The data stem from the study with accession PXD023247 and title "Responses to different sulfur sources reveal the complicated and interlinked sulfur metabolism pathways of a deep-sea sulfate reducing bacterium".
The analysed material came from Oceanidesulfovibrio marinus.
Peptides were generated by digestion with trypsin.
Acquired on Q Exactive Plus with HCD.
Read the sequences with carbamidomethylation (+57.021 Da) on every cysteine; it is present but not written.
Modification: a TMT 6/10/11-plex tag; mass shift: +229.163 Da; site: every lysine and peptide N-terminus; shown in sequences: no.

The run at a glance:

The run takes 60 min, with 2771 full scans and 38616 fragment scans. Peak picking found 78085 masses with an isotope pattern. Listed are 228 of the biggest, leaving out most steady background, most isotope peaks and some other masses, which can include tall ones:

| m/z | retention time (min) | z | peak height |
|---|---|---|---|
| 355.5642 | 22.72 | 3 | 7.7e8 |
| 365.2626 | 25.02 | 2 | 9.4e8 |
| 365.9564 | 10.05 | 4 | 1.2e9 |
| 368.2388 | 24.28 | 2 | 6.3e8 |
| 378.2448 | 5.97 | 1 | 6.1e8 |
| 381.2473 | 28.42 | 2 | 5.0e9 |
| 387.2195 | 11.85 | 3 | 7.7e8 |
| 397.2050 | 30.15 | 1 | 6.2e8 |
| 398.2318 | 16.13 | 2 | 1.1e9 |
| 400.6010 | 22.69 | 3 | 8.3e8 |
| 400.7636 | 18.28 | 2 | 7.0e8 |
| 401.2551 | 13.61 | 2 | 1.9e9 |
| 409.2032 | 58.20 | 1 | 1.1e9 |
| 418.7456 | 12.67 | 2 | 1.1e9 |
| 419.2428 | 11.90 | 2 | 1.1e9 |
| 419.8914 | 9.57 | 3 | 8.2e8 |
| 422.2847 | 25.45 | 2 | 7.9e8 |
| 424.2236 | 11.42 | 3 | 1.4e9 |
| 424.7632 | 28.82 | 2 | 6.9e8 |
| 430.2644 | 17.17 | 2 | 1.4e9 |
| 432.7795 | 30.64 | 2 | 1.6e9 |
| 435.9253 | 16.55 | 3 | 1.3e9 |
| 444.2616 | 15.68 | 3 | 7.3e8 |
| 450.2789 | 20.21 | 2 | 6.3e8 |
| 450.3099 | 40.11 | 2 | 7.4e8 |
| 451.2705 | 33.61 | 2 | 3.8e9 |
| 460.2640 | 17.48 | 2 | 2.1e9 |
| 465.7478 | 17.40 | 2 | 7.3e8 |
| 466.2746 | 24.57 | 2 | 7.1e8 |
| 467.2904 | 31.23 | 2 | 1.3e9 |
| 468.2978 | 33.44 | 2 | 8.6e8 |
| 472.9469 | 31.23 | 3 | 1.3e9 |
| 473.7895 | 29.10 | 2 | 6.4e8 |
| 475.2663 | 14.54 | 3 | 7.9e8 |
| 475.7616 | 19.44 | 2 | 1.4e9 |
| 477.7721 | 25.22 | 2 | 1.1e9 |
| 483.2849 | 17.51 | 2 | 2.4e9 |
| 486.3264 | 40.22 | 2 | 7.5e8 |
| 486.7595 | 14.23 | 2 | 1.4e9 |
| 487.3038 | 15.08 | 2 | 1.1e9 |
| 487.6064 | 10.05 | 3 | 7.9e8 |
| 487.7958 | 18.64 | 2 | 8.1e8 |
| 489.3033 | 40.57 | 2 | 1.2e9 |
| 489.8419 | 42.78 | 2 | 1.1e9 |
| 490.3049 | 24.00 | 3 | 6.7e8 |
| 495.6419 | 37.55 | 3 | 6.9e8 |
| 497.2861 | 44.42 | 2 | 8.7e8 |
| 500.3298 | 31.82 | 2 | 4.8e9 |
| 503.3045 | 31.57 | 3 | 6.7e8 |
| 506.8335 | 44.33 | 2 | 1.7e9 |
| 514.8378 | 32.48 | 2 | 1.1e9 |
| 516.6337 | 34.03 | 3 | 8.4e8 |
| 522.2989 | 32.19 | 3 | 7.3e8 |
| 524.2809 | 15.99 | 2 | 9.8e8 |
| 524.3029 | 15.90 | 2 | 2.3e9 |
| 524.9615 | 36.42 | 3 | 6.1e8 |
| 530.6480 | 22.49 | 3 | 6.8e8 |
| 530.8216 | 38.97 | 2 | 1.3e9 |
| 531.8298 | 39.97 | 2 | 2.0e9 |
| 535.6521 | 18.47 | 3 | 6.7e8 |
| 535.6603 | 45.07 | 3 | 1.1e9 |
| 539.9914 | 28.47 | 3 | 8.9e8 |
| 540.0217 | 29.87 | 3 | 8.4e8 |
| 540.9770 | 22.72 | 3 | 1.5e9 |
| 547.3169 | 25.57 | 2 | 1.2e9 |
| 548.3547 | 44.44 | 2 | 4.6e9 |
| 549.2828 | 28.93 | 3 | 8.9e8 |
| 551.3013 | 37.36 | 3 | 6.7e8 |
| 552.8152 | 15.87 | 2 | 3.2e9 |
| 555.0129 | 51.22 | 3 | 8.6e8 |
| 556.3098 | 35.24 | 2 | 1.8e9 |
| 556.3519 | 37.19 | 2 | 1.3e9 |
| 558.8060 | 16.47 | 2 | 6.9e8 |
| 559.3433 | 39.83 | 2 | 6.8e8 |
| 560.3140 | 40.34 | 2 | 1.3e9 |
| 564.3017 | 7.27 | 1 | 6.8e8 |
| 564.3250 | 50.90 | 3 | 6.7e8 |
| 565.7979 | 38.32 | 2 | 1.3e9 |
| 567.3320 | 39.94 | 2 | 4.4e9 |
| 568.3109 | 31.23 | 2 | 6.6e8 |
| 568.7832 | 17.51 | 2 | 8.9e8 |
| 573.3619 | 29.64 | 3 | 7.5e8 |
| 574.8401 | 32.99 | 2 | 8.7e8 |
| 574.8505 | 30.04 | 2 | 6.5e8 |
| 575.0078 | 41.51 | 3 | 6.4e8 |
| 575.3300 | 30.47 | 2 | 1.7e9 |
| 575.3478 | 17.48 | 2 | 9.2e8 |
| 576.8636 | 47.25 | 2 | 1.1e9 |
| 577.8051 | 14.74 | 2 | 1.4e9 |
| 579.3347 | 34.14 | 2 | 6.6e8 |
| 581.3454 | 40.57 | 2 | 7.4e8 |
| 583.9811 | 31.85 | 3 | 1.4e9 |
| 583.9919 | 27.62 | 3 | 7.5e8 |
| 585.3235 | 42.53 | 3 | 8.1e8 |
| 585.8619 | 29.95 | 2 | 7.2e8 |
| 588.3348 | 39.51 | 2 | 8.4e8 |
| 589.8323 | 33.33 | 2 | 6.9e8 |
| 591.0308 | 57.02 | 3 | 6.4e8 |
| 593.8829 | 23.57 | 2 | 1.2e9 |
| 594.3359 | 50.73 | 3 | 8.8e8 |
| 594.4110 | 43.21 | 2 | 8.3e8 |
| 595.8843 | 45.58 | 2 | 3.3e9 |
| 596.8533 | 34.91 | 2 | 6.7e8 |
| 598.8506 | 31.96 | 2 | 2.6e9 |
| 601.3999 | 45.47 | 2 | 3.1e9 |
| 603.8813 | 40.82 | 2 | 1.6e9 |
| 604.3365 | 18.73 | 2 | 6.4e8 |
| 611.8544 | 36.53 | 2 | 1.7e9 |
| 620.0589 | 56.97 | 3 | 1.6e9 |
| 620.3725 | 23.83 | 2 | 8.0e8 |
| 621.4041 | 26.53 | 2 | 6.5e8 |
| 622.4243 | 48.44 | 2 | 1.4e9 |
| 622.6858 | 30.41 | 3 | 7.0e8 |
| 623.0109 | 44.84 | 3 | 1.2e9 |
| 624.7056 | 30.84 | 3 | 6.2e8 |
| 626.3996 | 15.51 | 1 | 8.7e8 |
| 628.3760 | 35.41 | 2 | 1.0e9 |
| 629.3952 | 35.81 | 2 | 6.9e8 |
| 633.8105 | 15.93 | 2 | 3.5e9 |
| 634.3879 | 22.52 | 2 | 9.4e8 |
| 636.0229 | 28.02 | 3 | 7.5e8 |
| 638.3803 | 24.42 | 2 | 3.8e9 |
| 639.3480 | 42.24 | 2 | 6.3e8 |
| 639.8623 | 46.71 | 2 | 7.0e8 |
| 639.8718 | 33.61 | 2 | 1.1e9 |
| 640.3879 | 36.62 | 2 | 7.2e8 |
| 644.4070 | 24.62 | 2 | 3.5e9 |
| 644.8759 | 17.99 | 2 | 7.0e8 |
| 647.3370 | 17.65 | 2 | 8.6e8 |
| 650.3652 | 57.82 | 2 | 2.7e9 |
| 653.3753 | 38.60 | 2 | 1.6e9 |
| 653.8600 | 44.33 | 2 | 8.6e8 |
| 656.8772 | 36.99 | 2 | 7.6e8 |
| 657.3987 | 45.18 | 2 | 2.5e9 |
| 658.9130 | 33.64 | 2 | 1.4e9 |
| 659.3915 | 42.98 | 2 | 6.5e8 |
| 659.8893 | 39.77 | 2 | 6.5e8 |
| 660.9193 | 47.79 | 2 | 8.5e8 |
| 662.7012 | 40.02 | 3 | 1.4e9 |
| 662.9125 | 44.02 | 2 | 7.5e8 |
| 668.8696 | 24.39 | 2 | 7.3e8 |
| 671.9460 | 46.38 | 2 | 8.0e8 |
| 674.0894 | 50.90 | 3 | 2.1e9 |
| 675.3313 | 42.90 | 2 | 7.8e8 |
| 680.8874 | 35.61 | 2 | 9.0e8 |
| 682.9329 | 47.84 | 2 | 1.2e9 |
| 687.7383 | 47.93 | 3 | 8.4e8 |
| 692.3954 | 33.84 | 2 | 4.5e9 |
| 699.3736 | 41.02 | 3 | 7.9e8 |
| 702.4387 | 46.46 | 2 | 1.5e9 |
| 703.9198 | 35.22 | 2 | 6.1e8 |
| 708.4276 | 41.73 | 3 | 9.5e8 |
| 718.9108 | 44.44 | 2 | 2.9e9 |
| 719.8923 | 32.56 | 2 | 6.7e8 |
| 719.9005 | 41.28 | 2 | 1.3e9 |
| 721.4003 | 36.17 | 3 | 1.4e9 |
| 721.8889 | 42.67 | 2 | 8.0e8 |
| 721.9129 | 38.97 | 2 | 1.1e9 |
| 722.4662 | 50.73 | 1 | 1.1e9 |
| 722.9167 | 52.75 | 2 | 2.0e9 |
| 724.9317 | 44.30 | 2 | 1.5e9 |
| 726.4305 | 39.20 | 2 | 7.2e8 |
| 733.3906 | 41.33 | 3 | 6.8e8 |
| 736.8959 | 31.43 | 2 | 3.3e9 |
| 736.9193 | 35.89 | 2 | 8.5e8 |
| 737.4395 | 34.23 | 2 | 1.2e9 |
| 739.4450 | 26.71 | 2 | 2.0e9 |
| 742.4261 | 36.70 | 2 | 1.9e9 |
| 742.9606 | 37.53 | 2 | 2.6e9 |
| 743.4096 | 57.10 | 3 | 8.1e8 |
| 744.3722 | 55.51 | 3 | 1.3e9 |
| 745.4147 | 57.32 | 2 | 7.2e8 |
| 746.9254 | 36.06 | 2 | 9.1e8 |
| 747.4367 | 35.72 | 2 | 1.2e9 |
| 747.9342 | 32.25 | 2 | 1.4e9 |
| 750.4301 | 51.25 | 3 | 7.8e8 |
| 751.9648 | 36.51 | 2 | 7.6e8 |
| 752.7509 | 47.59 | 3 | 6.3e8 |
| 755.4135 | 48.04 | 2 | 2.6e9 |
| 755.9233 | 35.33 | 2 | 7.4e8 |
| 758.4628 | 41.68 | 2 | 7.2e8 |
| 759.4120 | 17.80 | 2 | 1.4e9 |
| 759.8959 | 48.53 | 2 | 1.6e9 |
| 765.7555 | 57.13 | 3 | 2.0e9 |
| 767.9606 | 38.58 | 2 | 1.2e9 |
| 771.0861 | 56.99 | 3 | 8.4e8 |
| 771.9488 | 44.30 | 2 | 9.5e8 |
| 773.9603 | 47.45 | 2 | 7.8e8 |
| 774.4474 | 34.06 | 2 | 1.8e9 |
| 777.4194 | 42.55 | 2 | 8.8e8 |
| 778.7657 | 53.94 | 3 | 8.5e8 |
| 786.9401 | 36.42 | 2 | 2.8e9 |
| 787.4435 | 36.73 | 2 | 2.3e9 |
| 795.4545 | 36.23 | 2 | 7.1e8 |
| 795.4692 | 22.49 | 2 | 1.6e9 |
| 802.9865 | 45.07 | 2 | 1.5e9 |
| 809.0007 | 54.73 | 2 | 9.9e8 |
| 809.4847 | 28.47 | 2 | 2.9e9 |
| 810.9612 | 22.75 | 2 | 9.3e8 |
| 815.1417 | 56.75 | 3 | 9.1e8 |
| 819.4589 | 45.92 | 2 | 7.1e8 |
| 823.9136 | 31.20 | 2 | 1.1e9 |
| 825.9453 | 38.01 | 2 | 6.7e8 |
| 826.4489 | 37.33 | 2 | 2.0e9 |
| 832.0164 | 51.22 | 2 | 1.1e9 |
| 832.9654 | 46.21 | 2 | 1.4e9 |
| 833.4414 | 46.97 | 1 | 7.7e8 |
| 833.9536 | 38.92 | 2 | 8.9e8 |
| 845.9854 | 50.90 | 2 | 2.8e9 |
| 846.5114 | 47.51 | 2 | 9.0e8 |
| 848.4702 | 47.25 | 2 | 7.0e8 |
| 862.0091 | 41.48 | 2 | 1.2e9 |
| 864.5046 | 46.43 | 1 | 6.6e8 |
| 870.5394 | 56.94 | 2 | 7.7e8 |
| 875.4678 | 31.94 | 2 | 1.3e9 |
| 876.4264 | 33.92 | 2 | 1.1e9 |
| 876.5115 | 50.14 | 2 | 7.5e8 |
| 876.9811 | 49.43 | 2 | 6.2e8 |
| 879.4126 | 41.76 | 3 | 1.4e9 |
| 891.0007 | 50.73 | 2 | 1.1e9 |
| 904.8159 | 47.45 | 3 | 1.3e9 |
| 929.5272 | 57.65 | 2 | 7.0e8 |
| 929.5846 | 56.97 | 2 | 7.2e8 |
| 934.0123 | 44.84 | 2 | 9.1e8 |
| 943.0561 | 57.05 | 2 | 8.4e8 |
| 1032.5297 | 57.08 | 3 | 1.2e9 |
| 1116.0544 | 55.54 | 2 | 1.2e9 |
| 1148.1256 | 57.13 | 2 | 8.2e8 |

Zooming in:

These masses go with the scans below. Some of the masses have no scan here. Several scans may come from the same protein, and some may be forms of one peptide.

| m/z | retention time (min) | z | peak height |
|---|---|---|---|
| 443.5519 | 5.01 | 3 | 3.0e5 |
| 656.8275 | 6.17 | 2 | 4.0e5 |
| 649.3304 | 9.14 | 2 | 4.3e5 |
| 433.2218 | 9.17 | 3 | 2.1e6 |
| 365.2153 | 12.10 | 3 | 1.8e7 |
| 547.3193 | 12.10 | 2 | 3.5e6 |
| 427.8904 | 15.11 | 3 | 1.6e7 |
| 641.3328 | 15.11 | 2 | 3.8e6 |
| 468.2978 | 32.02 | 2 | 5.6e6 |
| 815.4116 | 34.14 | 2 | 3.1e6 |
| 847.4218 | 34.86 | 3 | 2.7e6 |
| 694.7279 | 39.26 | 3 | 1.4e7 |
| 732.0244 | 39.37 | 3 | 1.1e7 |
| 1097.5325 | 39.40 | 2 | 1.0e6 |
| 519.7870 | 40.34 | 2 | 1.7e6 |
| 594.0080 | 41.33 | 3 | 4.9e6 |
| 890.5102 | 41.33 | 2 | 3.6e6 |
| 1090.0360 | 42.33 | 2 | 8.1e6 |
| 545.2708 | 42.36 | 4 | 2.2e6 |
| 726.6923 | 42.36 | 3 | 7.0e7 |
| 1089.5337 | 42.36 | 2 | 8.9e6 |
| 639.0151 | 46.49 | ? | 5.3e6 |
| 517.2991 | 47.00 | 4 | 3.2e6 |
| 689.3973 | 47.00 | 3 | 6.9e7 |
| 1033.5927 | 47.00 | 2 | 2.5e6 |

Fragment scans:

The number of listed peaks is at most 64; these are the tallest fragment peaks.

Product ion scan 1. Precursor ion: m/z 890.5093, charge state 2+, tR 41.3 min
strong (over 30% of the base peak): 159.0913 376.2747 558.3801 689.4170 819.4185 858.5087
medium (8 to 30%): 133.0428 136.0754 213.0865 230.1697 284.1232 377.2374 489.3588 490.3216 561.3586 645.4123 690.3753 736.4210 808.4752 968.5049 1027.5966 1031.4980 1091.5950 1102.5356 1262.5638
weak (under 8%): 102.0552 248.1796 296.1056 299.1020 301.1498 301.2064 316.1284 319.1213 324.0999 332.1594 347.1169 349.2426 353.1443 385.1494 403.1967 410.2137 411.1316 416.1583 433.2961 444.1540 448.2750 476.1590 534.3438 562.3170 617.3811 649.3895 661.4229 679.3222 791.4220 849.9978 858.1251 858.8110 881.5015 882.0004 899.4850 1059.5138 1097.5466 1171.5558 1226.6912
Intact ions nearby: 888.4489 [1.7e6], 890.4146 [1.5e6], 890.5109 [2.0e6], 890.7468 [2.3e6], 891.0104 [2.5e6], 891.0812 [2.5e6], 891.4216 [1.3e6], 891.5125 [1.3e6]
Hits: {"FLAQPEALM(ox)TGK": "confident"}
Protein: Glucose-6-phosphate isomerase (pgi, A0ABX6NKC6)
Marked peaks: 102.0552 imm. E, 230.1697 cleaved tag, 349.2426 a1, 376.2747 y1, 377.2374 b1, 433.2961 y2, 490.3216 b2, 534.3438 y3, 561.3586 b3, 617.3811 y4-CH4SO, 661.4229 a4, 689.4170 b4, 858.5087 precursor-CH4SO 2+, 881.5015 precursor-H2O 2+, 882.0004 precursor-NH3 2+, 1027.5966 y8-CH4SO, 1091.5950 y8, 1226.6912 y10-CH4SO

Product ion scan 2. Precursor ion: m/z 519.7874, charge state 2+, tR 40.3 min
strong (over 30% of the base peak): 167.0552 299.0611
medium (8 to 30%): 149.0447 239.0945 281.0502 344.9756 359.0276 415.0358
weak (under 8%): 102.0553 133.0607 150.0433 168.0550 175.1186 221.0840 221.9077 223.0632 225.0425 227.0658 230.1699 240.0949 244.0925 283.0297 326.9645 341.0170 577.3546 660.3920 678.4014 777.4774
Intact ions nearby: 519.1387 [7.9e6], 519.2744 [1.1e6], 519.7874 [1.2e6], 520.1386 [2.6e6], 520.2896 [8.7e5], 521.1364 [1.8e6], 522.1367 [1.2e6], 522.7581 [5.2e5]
Hits: {"FSLTVEN": "leaning"}
Protein: Glucose-6-phosphate isomerase (pgi, A0ABX6NKC6), if the peptide is right
Marked peaks: 102.0553 imm. E, 133.0607 y1, 230.1699 cleaved tag, 244.0925 y2-H2O, 577.3546 b3, 660.3920 b4-H2O, 678.4014 b4, 777.4774 b5

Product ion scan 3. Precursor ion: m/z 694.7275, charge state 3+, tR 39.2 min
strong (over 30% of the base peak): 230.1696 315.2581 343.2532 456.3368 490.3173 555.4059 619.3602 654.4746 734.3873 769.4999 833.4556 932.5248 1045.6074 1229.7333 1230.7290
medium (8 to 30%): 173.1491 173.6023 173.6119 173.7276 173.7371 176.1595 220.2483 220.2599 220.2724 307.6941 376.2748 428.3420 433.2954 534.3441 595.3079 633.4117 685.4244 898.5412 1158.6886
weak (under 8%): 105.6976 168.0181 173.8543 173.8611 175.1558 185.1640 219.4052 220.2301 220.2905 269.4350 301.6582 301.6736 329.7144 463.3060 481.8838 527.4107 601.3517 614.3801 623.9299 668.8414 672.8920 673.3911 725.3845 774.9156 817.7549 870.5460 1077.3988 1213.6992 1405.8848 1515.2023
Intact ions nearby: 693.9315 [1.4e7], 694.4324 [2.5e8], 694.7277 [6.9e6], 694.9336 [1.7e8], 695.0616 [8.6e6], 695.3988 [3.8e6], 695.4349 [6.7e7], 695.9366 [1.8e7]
Hits: {"RLDPETTM(ox)FLVASK": "fairly confident"}
Protein: Glucose-6-phosphate isomerase (pgi, A0ABX6NKC6)
Marked peaks: 230.1696 cleaved tag, 307.6941 b3 2+, 376.2748 y1, 463.3060 y2, 534.3441 y3, 595.3079 b8 2+, 614.3801 b3, 633.4117 y4, 668.8414 b9 2+, 673.3911 precursor-CH4SO 3+, 725.3845 b10 2+, 774.9156 b11 2+
Likely also present: LLVVDEGGK (2+), giving 433.2954 y2, 456.3368 b2, 490.3173 y3, 555.4059 b3, 619.3602 y4, 654.4746 b4, 734.3873 y5, 769.4999 b5, 833.4556 y6, 898.5412 b6, 932.5248 y7, 1045.6074 y8

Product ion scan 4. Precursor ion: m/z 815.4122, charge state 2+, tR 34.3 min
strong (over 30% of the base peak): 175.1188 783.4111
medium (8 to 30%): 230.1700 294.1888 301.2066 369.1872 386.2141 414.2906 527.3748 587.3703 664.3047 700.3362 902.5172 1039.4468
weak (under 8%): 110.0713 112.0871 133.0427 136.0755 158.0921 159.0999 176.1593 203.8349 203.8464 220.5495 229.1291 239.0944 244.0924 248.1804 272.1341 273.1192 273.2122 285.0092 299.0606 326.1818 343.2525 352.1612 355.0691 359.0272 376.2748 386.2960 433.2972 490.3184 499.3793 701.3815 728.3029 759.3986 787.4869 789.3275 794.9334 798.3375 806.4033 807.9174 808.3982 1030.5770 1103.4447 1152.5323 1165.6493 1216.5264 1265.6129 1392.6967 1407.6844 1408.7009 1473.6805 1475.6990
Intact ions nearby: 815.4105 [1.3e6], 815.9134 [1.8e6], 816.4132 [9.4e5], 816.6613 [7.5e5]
Hits: {"AILPYDQYM(ox)DR": "confident"}
Protein: Glucose-6-phosphate isomerase (pgi, A0ABX6NKC6)
Marked peaks: 112.0871 imm. R-NH3, 136.0755 imm. Y, 158.0921 y1-NH3, 175.1188 y1, 230.1700 cleaved tag, 272.1341 y2-H2O, 273.1192 y2-NH3, 273.2122 a1, 301.2066 b1, 386.2960 a2, 414.2906 b2, 499.3793 a3, 527.3748 b3, 664.3047 y5-CH4SO, 728.3029 y5, 783.4111 precursor-CH4SO 2+, 787.4869 b5, 806.4033 precursor-H2O 2+, 902.5172 b6, 1030.5770 b7, 1039.4468 y8-CH4SO, 1103.4447 y8, 1152.5323 y9-CH4SO, 1216.5264 y9, 1265.6129 y10-CH4SO

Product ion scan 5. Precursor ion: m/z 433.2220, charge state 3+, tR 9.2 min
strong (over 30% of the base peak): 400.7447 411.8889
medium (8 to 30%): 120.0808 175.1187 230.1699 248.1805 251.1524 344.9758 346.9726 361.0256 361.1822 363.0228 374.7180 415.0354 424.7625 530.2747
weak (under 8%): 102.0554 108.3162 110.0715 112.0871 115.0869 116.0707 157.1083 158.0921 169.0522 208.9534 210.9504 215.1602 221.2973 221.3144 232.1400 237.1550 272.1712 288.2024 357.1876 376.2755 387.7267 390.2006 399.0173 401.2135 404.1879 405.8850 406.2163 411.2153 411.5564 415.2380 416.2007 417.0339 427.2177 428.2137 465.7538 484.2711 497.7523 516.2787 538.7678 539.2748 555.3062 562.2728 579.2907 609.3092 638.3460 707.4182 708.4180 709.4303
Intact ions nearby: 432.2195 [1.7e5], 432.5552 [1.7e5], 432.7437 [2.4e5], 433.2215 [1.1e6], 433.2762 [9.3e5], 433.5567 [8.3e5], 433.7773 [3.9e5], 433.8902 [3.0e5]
Hits: {"RDAM(ox)FAGER": "confident"}
Protein: Glucose-6-phosphate isomerase (pgi, A0ABX6NKC6)
Marked peaks: 102.0554 imm. E, 112.0871 imm. R-NH3, 120.0808 imm. F, 157.1083 y1-H2O, 158.0921 y1-NH3, 175.1187 y1, 230.1699 cleaved tag, 251.1524 b2 2+, 361.1822 y3, 411.8889 precursor-CH4SO 3+, 427.2177 precursor-H2O 3+, 484.2711 b2-NH3, 497.7523 b7 2+, 555.3062 b3-NH3, 562.2728 b8 2+, 579.2907 y5

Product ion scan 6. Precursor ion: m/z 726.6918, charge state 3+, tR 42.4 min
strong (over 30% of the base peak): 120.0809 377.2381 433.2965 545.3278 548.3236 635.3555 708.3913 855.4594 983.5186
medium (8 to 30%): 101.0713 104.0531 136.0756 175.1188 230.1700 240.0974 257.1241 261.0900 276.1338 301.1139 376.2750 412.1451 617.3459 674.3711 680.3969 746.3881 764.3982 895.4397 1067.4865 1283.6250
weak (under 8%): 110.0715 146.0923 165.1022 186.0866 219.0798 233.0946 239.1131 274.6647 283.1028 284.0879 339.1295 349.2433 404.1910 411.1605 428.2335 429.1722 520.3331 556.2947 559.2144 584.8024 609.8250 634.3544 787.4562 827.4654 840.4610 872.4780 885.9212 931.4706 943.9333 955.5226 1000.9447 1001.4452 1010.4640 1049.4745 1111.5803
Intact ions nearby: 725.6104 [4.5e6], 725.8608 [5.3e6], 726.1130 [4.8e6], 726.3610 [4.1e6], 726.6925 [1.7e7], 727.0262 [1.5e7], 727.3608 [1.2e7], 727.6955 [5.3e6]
Hits: {"FPAYFQQGDMESN(deam)GK": "confident"}
Protein: Glucose-6-phosphate isomerase (pgi, A0ABX6NKC6)
Marked peaks: 101.0713 imm. Q, 104.0531 imm. M, 120.0809 imm. F, 136.0756 imm. Y, 186.0866 int. QG, 230.1700 cleaved tag, 233.0946 int. ME-CO, 257.1241 int. QQ, 261.0900 int. ME, 274.6647 y3 2+, 276.1338 int. FQ, 301.1139 int. QGD, 349.2433 a1, 376.2750 y1, 377.2381 b1, 404.1910 int. FQQ, 429.1722 int. QQGD, 433.2965 y2, 545.3278 b3, 548.3236 y3, 617.3459 y4-H2O, 635.3555 y4, 680.3969 a4, 708.3913 b4, 746.3881 y5-H2O, 764.3982 y5, 827.4654 a5, 855.4594 b5, 895.4397 y6, 955.5226 a6, 983.5186 b6, 1010.4640 y7, 1049.4745 y8-H2O, 1067.4865 y8, 1111.5803 b7, 1283.6250 b9

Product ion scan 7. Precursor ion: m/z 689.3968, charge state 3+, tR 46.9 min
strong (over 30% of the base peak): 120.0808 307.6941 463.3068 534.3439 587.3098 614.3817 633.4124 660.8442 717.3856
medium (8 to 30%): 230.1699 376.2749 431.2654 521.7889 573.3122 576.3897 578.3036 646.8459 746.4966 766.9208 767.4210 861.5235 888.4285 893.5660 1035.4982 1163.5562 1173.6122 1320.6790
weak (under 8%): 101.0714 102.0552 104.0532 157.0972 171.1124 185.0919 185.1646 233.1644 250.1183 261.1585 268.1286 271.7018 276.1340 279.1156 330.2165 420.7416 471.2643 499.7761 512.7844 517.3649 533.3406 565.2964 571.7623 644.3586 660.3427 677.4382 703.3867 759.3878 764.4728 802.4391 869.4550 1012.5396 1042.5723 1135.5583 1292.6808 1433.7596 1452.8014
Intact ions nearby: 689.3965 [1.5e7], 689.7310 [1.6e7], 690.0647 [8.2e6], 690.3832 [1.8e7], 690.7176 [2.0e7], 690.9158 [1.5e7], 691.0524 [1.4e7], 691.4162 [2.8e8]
Compared with scan 3, the neutral mass is about 15.99 Da lighter. Recurring here: that scan's b3, b3 2+, y1, y2, y3 and y4. Shifted by that mass, divided by the ion's charge: scan 3's b8 2+ to 587.3098, b9 2+ to 660.8442, b10 2+ to 717.3856, b11 2+ to 766.9208.
Hits: {"RLDPETTMFLVASK": "confident"}
Protein: Glucose-6-phosphate isomerase (pgi, A0ABX6NKC6)
Marked peaks: 102.0552 imm. E, 104.0532 imm. M, 120.0808 imm. F, 171.1124 int. VA, 230.1699 cleaved tag, 233.1644 int. FL-CO, 261.1585 int. FL, 279.1156 int. MF, 307.6941 b3 2+, 376.2749 y1, 420.7416 b5 2+, 431.2654 int. FLVA, 463.3068 y2, 471.2643 b6 2+, 512.7844 b7-H2O 2+, 521.7889 b7 2+, 534.3439 y3, 578.3036 b8-H2O 2+, 587.3098 b8 2+, 614.3817 b3, 633.4124 y4, 660.8442 b9 2+, 717.3856 b10 2+, 746.4966 y5, 766.9208 b11 2+, 767.4210 b11 2+ iso1, 802.4391 b12 2+, 893.5660 y6, 1042.5723 b7, 1173.6122 b8, 1292.6808 a9, 1320.6790 b9, 1433.7596 b10, 1452.8014 y11

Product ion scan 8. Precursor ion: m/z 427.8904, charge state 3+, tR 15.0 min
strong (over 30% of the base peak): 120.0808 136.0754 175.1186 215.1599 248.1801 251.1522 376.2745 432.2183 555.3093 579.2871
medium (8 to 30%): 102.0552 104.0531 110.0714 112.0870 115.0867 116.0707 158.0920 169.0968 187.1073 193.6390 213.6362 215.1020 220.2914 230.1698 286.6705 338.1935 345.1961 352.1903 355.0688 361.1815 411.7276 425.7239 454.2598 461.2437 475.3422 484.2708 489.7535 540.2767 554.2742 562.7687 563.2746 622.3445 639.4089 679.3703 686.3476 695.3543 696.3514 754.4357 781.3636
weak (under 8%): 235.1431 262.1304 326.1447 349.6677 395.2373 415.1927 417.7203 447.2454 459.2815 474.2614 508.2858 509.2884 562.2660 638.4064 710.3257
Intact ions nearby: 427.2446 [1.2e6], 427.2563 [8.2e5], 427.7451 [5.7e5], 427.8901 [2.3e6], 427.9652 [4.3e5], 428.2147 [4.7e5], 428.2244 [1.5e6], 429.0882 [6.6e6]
Against scan 5, this peptide measures about 15.99 Da lighter. Recurring here: that scan's b2 2+, y1, y3 and y5. Moved by the same mass, divided by the ion's charge: scan 5's b7 2+ to 489.7535, b8 2+ to 554.2742.
Hits: {"RDAMFAGER": "confident"}
Protein: Glucose-6-phosphate isomerase (pgi, A0ABX6NKC6)
Marked peaks: 102.0552 imm. E, 104.0531 imm. M, 112.0870 imm. R-NH3, 120.0808 imm. F, 158.0920 y1-NH3, 175.1186 y1, 193.6390 b1 2+, 230.1698 cleaved tag, 251.1522 b2 2+, 286.6705 b3 2+, 352.1903 b4 2+, 361.1815 y3, 415.1927 y4-NH3, 425.7239 b5 2+, 432.2183 y4, 461.2437 b6 2+, 484.2708 b2-NH3, 489.7535 b7 2+, 554.2742 b8 2+, 555.3093 b3-NH3, 562.2660 y5-NH3, 579.2871 y5, 686.3476 b4-NH3, 710.3257 y6, 781.3636 y7

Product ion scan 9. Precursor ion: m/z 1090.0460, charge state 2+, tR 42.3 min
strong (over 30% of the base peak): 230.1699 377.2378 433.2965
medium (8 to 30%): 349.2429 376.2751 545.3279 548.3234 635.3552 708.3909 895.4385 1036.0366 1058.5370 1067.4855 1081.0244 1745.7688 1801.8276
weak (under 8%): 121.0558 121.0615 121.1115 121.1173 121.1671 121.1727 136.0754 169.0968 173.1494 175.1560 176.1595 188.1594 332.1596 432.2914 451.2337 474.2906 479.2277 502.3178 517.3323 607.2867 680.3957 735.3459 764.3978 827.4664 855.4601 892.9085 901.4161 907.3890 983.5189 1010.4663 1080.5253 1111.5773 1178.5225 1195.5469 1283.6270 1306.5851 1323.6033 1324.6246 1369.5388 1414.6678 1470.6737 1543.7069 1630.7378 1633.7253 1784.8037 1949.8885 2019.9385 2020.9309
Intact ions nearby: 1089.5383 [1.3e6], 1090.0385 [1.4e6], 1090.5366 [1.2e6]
Hits: {"FPAYFQQGDMESN(deam)GK with an M+1 precursor": "fairly confident"}
Protein: Glucose-6-phosphate isomerase (pgi, A0ABX6NKC6)
Marked peaks: 136.0754 imm. Y, 169.0968 int. PA, 230.1699 cleaved tag, 332.1596 int. PAY, 349.2429 a1, 376.2751 y1, 377.2378 b1, 433.2965 y2, 474.2906 b2, 479.2277 int. PAYF, 517.3323 a3, 545.3279 b3, 548.3234 y3, 607.2867 int. PAYFQ, 635.3552 y4, 680.3957 a4, 708.3909 b4, 735.3459 int. PAYFQQ, 764.3978 y5, 827.4664 a5, 855.4601 b5, 892.9085 y14-NH3 2+, 895.4385 y6, 901.4161 y14 2+, 983.5189 b6, 1010.4663 y7, 1067.4855 y8, 1080.5253 precursor-H2O 2+, 1081.0244 precursor-NH3 2+, 1111.5773 b7, 1178.5225 y9-NH3, 1195.5469 y9, 1283.6270 b9, 1306.5851 y10-NH3, 1323.6033 y10, 1414.6678 b10, 1470.6737 y11, 1543.7069 b11, 1630.7378 b12, 1633.7253 y12, 1745.7688 b13, 1801.8276 y14

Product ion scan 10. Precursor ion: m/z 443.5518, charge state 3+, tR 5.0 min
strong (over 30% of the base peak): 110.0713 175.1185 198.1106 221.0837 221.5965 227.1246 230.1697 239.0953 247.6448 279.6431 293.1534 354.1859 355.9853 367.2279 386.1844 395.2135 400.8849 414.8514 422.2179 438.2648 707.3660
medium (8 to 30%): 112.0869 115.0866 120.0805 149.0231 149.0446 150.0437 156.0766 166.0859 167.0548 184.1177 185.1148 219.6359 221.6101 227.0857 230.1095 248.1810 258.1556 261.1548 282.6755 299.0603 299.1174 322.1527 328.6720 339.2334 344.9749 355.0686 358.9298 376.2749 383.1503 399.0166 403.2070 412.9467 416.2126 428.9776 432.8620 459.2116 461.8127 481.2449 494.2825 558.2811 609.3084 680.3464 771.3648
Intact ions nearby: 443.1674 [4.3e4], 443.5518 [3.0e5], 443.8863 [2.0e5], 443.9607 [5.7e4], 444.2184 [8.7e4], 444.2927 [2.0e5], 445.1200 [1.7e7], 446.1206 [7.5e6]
Hits: {"HAM(ox)ADVHM(ox)R": "confident"}
Protein: Glucose-6-phosphate isomerase (pgi, A0ABX6NKC6)
Marked peaks: 110.0713 imm. H, 112.0869 imm. R-NH3, 175.1185 y1, 184.1177 b1 2+, 198.1106 y3-CH4SO 2+, 219.6359 b2 2+, 221.5965 y3-NH3 2+, 230.1095 y3 2+, 230.1697 cleaved tag, 247.6448 y4-CH4SO 2+, 258.1556 y2-CH4SO, 279.6431 y4 2+, 293.1534 b3 2+, 322.1527 y2, 328.6720 b4 2+, 339.2334 a1, 367.2279 b1, 386.1844 b5 2+, 395.2135 y3-CH4SO, 422.2179 precursor-CH4SO 3+, 438.2648 b2, 459.2116 y3, 494.2825 y4-CH4SO, 558.2811 y4, 609.3084 y5-CH4SO, 680.3464 y6-CH4SO, 707.3660 b5-CH4SO, 771.3648 b5

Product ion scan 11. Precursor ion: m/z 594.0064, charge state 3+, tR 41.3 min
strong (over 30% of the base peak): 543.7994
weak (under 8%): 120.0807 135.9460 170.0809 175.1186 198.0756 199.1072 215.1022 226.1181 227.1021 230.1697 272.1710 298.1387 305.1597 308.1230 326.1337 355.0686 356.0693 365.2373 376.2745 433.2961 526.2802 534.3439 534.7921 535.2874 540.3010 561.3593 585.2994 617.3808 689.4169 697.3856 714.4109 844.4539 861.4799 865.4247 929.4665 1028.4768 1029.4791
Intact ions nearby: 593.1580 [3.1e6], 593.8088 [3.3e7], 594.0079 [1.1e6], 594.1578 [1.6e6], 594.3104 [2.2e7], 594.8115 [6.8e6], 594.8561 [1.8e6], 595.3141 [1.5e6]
Same neutral mass as scan 1, in a different charge state and at about the same time. Recurring here: that scan's b3, b4, y1, y2 and y3.
Hits: {"FLAQPEALM(ox)TGK": "leaning"}
Protein: Glucose-6-phosphate isomerase (pgi, A0ABX6NKC6), if the peptide is right
Marked peaks: 120.0807 imm. F, 230.1697 cleaved tag, 376.2745 y1, 433.2961 y2, 534.3439 y3, 561.3593 b3, 617.3808 y4-CH4SO, 689.4169 b4

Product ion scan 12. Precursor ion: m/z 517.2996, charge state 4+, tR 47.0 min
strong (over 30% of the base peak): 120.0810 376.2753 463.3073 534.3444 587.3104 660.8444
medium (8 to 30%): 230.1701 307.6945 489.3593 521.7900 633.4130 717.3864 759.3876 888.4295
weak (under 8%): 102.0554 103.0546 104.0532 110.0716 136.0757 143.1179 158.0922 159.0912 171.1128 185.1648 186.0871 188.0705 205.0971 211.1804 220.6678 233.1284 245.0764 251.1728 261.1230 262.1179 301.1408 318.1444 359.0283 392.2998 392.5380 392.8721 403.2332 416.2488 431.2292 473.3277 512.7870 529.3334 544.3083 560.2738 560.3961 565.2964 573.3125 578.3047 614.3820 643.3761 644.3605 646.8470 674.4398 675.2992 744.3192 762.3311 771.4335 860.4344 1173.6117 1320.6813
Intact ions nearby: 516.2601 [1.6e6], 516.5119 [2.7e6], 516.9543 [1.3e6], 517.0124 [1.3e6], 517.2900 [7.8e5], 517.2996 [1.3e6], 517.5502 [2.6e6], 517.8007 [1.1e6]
Same neutral mass as scan 7, at another charge and at about the same time. The peaks in common include scan 7's b8 2+, b9, b9 2+, b10 2+, y1, y2, y3 and y4.
Hits: {"RLDPETTMFLVASK": "confident"}
Protein: Glucose-6-phosphate isomerase (pgi, A0ABX6NKC6)
Marked peaks: 102.0554 imm. E, 104.0532 imm. M, 120.0810 imm. F, 143.1179 int. VA-CO, 171.1128 int. VA, 230.1701 cleaved tag, 307.6945 b3 2+, 376.2753 y1, 463.3073 y2, 521.7900 b7 2+, 534.3444 y3, 578.3047 b8-H2O 2+, 587.3104 b8 2+, 614.3820 b3, 633.4130 y4, 660.8444 b9 2+, 717.3864 b10 2+, 1173.6117 b8, 1320.6813 b9

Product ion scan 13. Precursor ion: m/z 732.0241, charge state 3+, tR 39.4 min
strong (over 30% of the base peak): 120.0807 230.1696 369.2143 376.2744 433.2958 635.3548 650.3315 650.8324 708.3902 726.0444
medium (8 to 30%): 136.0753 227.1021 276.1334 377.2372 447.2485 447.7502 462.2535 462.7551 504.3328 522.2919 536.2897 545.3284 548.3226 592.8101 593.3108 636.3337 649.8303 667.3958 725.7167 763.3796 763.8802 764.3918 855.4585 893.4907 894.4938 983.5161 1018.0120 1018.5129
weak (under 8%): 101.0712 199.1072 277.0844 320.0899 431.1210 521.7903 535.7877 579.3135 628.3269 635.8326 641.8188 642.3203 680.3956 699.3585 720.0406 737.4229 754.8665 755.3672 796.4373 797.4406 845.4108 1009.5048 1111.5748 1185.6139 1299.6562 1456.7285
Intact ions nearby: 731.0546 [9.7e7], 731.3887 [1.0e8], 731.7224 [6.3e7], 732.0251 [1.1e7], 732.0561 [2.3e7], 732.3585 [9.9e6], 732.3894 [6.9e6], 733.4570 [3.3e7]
Relative to scan 6, the neutral mass is about 16.00 Da heavier. Shared peaks include that scan's b5, b6, b7, y1, y2, y3, y4 and y5.
Hits: {"FPAYFQQGDM(ox)ESN(deam)GK": "confident"}
Protein: Glucose-6-phosphate isomerase (pgi, A0ABX6NKC6)
Marked peaks: 101.0712 imm. Q, 120.0807 imm. F, 136.0753 imm. Y, 230.1696 cleaved tag, 320.0899 int. GDM(ox), 376.2744 y1, 377.2372 b1, 433.2958 y2, 545.3284 b3, 548.3226 y3, 635.3548 y4, 680.3956 a4, 708.3902 b4, 764.3918 y5, 855.4585 b5, 983.5161 b6, 1111.5748 b7

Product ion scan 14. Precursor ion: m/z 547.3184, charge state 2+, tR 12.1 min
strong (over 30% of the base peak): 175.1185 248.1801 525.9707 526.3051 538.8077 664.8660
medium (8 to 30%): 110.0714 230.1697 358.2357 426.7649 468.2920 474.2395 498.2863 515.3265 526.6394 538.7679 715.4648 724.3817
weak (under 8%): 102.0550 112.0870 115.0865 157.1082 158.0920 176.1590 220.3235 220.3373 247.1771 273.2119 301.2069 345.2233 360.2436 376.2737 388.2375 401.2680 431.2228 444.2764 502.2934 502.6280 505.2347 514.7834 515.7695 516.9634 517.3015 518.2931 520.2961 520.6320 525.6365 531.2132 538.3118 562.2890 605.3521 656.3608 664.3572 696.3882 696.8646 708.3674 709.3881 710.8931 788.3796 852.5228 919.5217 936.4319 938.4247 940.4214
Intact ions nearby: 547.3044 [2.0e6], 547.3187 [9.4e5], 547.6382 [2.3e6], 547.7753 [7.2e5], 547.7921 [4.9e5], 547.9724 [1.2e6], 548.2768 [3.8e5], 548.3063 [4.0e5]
Hits: {"RFSEAVR": "fairly confident"}
Protein: Glucose-6-phosphate isomerase (pgi, A0ABX6NKC6)
Marked peaks: 102.0550 imm. E, 112.0870 imm. R-NH3, 157.1082 y1-H2O, 158.0920 y1-NH3, 175.1185 y1, 230.1697 cleaved tag, 345.2233 y3, 515.3265 b2-H2O, 538.3118 precursor-H2O 2+, 538.8077 precursor-NH3 2+, 708.3674 y6, 919.5217 b6

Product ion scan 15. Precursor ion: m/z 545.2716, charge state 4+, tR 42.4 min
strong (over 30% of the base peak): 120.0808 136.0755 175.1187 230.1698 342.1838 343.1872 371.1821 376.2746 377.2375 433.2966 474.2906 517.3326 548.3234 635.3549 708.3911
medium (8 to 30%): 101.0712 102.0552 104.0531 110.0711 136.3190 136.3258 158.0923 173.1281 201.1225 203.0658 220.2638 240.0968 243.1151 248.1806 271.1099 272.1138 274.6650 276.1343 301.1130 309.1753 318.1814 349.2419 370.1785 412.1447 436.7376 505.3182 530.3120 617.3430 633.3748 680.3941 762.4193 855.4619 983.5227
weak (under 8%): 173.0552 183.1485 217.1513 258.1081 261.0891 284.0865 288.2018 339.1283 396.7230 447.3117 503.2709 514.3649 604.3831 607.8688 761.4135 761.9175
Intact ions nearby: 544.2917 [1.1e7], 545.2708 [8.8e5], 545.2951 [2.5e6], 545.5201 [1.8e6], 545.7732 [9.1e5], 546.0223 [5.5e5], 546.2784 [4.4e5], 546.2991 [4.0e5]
Same neutral mass as scan 6, at another charge and at about the same time. The peaks in common include that scan's b4, b5, b6, y1, y2, y3, y3 2+ and y4.
Hits: {"FPAYFQQGDMESN(deam)GK": "confident"}
Protein: Glucose-6-phosphate isomerase (pgi, A0ABX6NKC6)
Marked peaks: 101.0712 imm. Q, 102.0552 imm. E, 104.0531 imm. M, 120.0808 imm. F, 136.0755 imm. Y, 173.0552 int. GD, 203.0658 int. SN(deam), 217.1513 y2 2+, 230.1698 cleaved tag, 261.0891 int. ME, 274.6650 y3 2+, 276.1343 int. FQ, 301.1130 int. QGD, 309.1753 y4-H2O 2+, 318.1814 y4 2+, 349.2419 a1, 376.2746 y1, 377.2375 b1, 433.2966 y2, 474.2906 b2, 517.3326 a3, 530.3120 y3-H2O, 548.3234 y3, 617.3430 y4-H2O, 635.3549 y4, 680.3941 a4, 708.3911 b4, 855.4619 b5, 983.5227 b6

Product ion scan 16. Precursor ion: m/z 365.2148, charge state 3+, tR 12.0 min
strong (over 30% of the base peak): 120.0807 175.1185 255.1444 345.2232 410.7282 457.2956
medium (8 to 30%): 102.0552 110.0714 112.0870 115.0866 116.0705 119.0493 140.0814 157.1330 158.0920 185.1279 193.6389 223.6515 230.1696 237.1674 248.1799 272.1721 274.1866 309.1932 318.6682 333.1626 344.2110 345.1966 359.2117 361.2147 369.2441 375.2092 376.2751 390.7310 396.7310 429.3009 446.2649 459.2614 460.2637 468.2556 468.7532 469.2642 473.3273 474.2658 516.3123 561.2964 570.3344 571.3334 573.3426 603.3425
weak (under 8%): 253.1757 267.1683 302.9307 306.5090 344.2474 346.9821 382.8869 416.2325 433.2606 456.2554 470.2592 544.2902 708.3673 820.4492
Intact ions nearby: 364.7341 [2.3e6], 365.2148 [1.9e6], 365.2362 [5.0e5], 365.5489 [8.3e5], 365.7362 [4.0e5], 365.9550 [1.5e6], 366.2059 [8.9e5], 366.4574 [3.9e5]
The same neutral mass as scan 14, in a different charge state and at about the same time. The peaks in common include scan 14's y1, y3 and y6.
Hits: {"RFSEAVR": "confident"}
Protein: Glucose-6-phosphate isomerase (pgi, A0ABX6NKC6)
Marked peaks: 102.0552 imm. E, 112.0870 imm. R-NH3, 120.0807 imm. F, 158.0920 y1-NH3, 175.1185 y1, 193.6389 b1 2+, 230.1696 cleaved tag, 274.1866 y2, 345.2232 y3, 359.2117 precursor-H2O 3+, 375.2092 b4 2+, 410.7282 b5 2+, 456.2554 y4-H2O, 460.2637 b6 2+, 474.2658 y4, 516.3123 b2-NH3, 561.2964 y5, 603.3425 b3-NH3, 708.3673 y6, 820.4492 b5

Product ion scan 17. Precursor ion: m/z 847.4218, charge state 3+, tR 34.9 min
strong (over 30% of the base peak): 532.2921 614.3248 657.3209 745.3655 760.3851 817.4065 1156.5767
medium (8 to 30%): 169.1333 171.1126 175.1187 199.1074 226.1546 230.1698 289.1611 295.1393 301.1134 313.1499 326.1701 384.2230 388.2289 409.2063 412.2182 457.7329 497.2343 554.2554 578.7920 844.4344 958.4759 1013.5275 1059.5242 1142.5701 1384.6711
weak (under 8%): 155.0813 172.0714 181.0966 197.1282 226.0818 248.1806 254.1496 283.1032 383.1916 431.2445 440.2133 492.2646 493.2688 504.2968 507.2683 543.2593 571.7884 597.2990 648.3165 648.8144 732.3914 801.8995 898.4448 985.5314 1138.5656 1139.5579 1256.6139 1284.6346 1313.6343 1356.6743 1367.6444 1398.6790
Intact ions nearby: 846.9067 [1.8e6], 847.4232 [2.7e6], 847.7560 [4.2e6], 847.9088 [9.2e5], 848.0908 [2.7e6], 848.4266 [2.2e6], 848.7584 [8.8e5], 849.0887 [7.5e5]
Hits: {"SNTPMGPVENGAPTNVMPEVNR": "confident"}
Protein: Glucose-6-phosphate isomerase (pgi, A0ABX6NKC6)
Marked peaks: 155.0813 int. GP, 169.1333 int. PV-CO, 171.1126 int. TP-CO, 172.0714 int. NG, 175.1187 y1, 181.0966 int. TP-H2O, 197.1282 int. PV, 199.1074 int. TP, 230.1698 cleaved tag, 254.1496 int. GPV, 283.1032 int. ENG-H2O, 289.1611 y2, 295.1393 int. NTP-H2O, 301.1134 int. ENG, 313.1499 int. NTP, 326.1701 int. PVE, 383.1916 int. GPVE, 388.2289 y3, 412.2182 int. PTNV, 431.2445 b2, 440.2133 int. PVEN, 497.2343 int. PVENG, 504.2968 a3, 532.2921 b3, 543.2593 int. PTNVM, 578.7920 y10 2+, 597.2990 y5-NH3, 614.3248 y5, 732.3914 a5, 745.3655 y6, 760.3851 b5, 817.4065 b6, 844.4344 y7, 958.4759 y8, 985.5314 a8, 1013.5275 b8, 1059.5242 y9, 1138.5656 y10-H2O, 1139.5579 y10-NH3, 1142.5701 b9, 1156.5767 y10, 1256.6139 b10, 1284.6346 y12, 1313.6343 b11, 1356.6743 a12, 1367.6444 b12-NH3, 1384.6711 b12, 1398.6790 y13

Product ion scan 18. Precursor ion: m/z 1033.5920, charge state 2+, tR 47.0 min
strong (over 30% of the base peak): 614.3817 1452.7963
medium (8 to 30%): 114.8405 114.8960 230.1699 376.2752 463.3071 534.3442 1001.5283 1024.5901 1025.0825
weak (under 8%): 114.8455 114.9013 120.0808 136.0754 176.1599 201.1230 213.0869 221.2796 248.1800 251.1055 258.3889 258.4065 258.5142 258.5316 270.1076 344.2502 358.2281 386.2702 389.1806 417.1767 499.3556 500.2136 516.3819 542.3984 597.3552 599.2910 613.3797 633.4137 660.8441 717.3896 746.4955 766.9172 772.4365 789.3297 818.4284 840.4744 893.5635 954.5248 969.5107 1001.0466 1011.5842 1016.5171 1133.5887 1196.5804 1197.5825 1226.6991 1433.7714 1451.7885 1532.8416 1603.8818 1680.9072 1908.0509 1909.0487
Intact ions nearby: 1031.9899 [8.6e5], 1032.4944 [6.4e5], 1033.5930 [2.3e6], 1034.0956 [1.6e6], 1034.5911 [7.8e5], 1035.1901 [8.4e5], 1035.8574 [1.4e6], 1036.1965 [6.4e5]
Same neutral mass as scan 12, in a different charge state and at about the same time. The peaks in common include scan 12's b3, b9 2+, b10 2+, y1, y2, y3 and y4.
Hits: {"RLDPETTMFLVASK": "confident"}
Protein: Glucose-6-phosphate isomerase (pgi, A0ABX6NKC6)
Marked peaks: 120.0808 imm. F, 213.0869 int. DP, 230.1699 cleaved tag, 376.2752 y1, 386.2702 b1, 463.3071 y2, 499.3556 b2, 534.3442 y3, 597.3552 b3-NH3, 614.3817 b3, 633.4137 y4, 660.8441 b9 2+, 717.3896 b10 2+, 746.4955 y5, 766.9172 b11 2+, 840.4744 b5, 893.5635 y6, 1025.0825 precursor-NH3 2+, 1226.6991 y9, 1433.7714 b10, 1452.7963 y11, 1532.8416 b11, 1603.8818 b12, 1680.9072 y13

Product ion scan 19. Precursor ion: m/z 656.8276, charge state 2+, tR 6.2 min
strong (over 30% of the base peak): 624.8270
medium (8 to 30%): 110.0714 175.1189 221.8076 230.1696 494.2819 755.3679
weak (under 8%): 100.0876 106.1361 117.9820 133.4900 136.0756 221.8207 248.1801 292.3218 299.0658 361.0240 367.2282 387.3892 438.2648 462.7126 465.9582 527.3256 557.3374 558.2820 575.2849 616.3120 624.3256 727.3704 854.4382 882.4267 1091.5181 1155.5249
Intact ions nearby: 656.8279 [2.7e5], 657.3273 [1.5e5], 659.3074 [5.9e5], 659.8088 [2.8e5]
Compared with scan 10, the neutral mass is about 15.99 Da lighter. The peaks in common include scan 10's b1, b2, y1 and y4. Shifted by that mass: that scan's b5 to 755.3679.
Hits: {"HAMADVHM(ox)R": "confident"}
Protein: Glucose-6-phosphate isomerase (pgi, A0ABX6NKC6)
Marked peaks: 110.0714 imm. H, 175.1189 y1, 230.1696 cleaved tag, 367.2282 b1, 438.2648 b2, 494.2819 y4-CH4SO, 558.2820 y4, 624.8270 precursor-CH4SO 2+, 727.3704 a5, 755.3679 b5, 854.4382 b6, 882.4267 y8-CH4SO

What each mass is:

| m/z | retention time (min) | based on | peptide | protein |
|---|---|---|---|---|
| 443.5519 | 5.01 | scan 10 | HAM(ox)ADVHM(ox)R | pgi |
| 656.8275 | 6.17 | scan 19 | HAMADVHM(ox)R | pgi |
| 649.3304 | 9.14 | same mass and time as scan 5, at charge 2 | RDAM(ox)FAGER | pgi |
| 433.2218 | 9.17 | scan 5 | RDAM(ox)FAGER | pgi |
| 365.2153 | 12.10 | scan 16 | RFSEAVR | pgi |
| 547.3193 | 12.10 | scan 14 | RFSEAVR | pgi |
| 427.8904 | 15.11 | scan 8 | RDAMFAGER | pgi |
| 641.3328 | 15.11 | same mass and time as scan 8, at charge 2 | RDAMFAGER | pgi |
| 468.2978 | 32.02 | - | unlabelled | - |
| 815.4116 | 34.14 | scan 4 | AILPYDQYM(ox)DR | pgi |
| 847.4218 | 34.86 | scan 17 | SNTPMGPVENGAPTNVMPEVNR | pgi |
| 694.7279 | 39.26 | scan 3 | RLDPETTM(ox)FLVASK | pgi |
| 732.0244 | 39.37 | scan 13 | FPAYFQQGDM(ox)ESN(deam)GK | pgi |
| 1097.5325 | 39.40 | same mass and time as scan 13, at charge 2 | FPAYFQQGDM(ox)ESN(deam)GK | pgi |
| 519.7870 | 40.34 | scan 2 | FSLTVEN (uncertain) | pgi, if the peptide is right |
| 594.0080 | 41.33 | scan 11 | FLAQPEALM(ox)TGK (uncertain) | pgi, if the peptide is right |
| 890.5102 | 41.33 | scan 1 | FLAQPEALM(ox)TGK | pgi |
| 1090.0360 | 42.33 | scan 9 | FPAYFQQGDMESN(deam)GK with an M+1 precursor | pgi |
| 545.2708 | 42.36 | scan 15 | FPAYFQQGDMESN(deam)GK | pgi |
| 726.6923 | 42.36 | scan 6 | FPAYFQQGDMESN(deam)GK | pgi |
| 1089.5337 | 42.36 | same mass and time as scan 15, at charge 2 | FPAYFQQGDMESN(deam)GK | pgi |
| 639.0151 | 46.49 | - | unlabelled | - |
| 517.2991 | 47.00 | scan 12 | RLDPETTMFLVASK | pgi |
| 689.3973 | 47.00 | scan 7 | RLDPETTMFLVASK | pgi |
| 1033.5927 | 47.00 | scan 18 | RLDPETTMFLVASK | pgi |

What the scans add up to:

- Scans 1, 3, 4, 5, 6, 7, 8, 9, 10, 12, 13, 14, 15, 16, 17, 18 and 19: 8 peptides of Glucose-6-phosphate isomerase (pgi, A0ABX6NKC6). These scans cover residues 18-26, 76-84, 102-123, 130-136, 196-209, 335-360 and 425-436 of its 552 residues. Scans 2 and 11 may belong here too.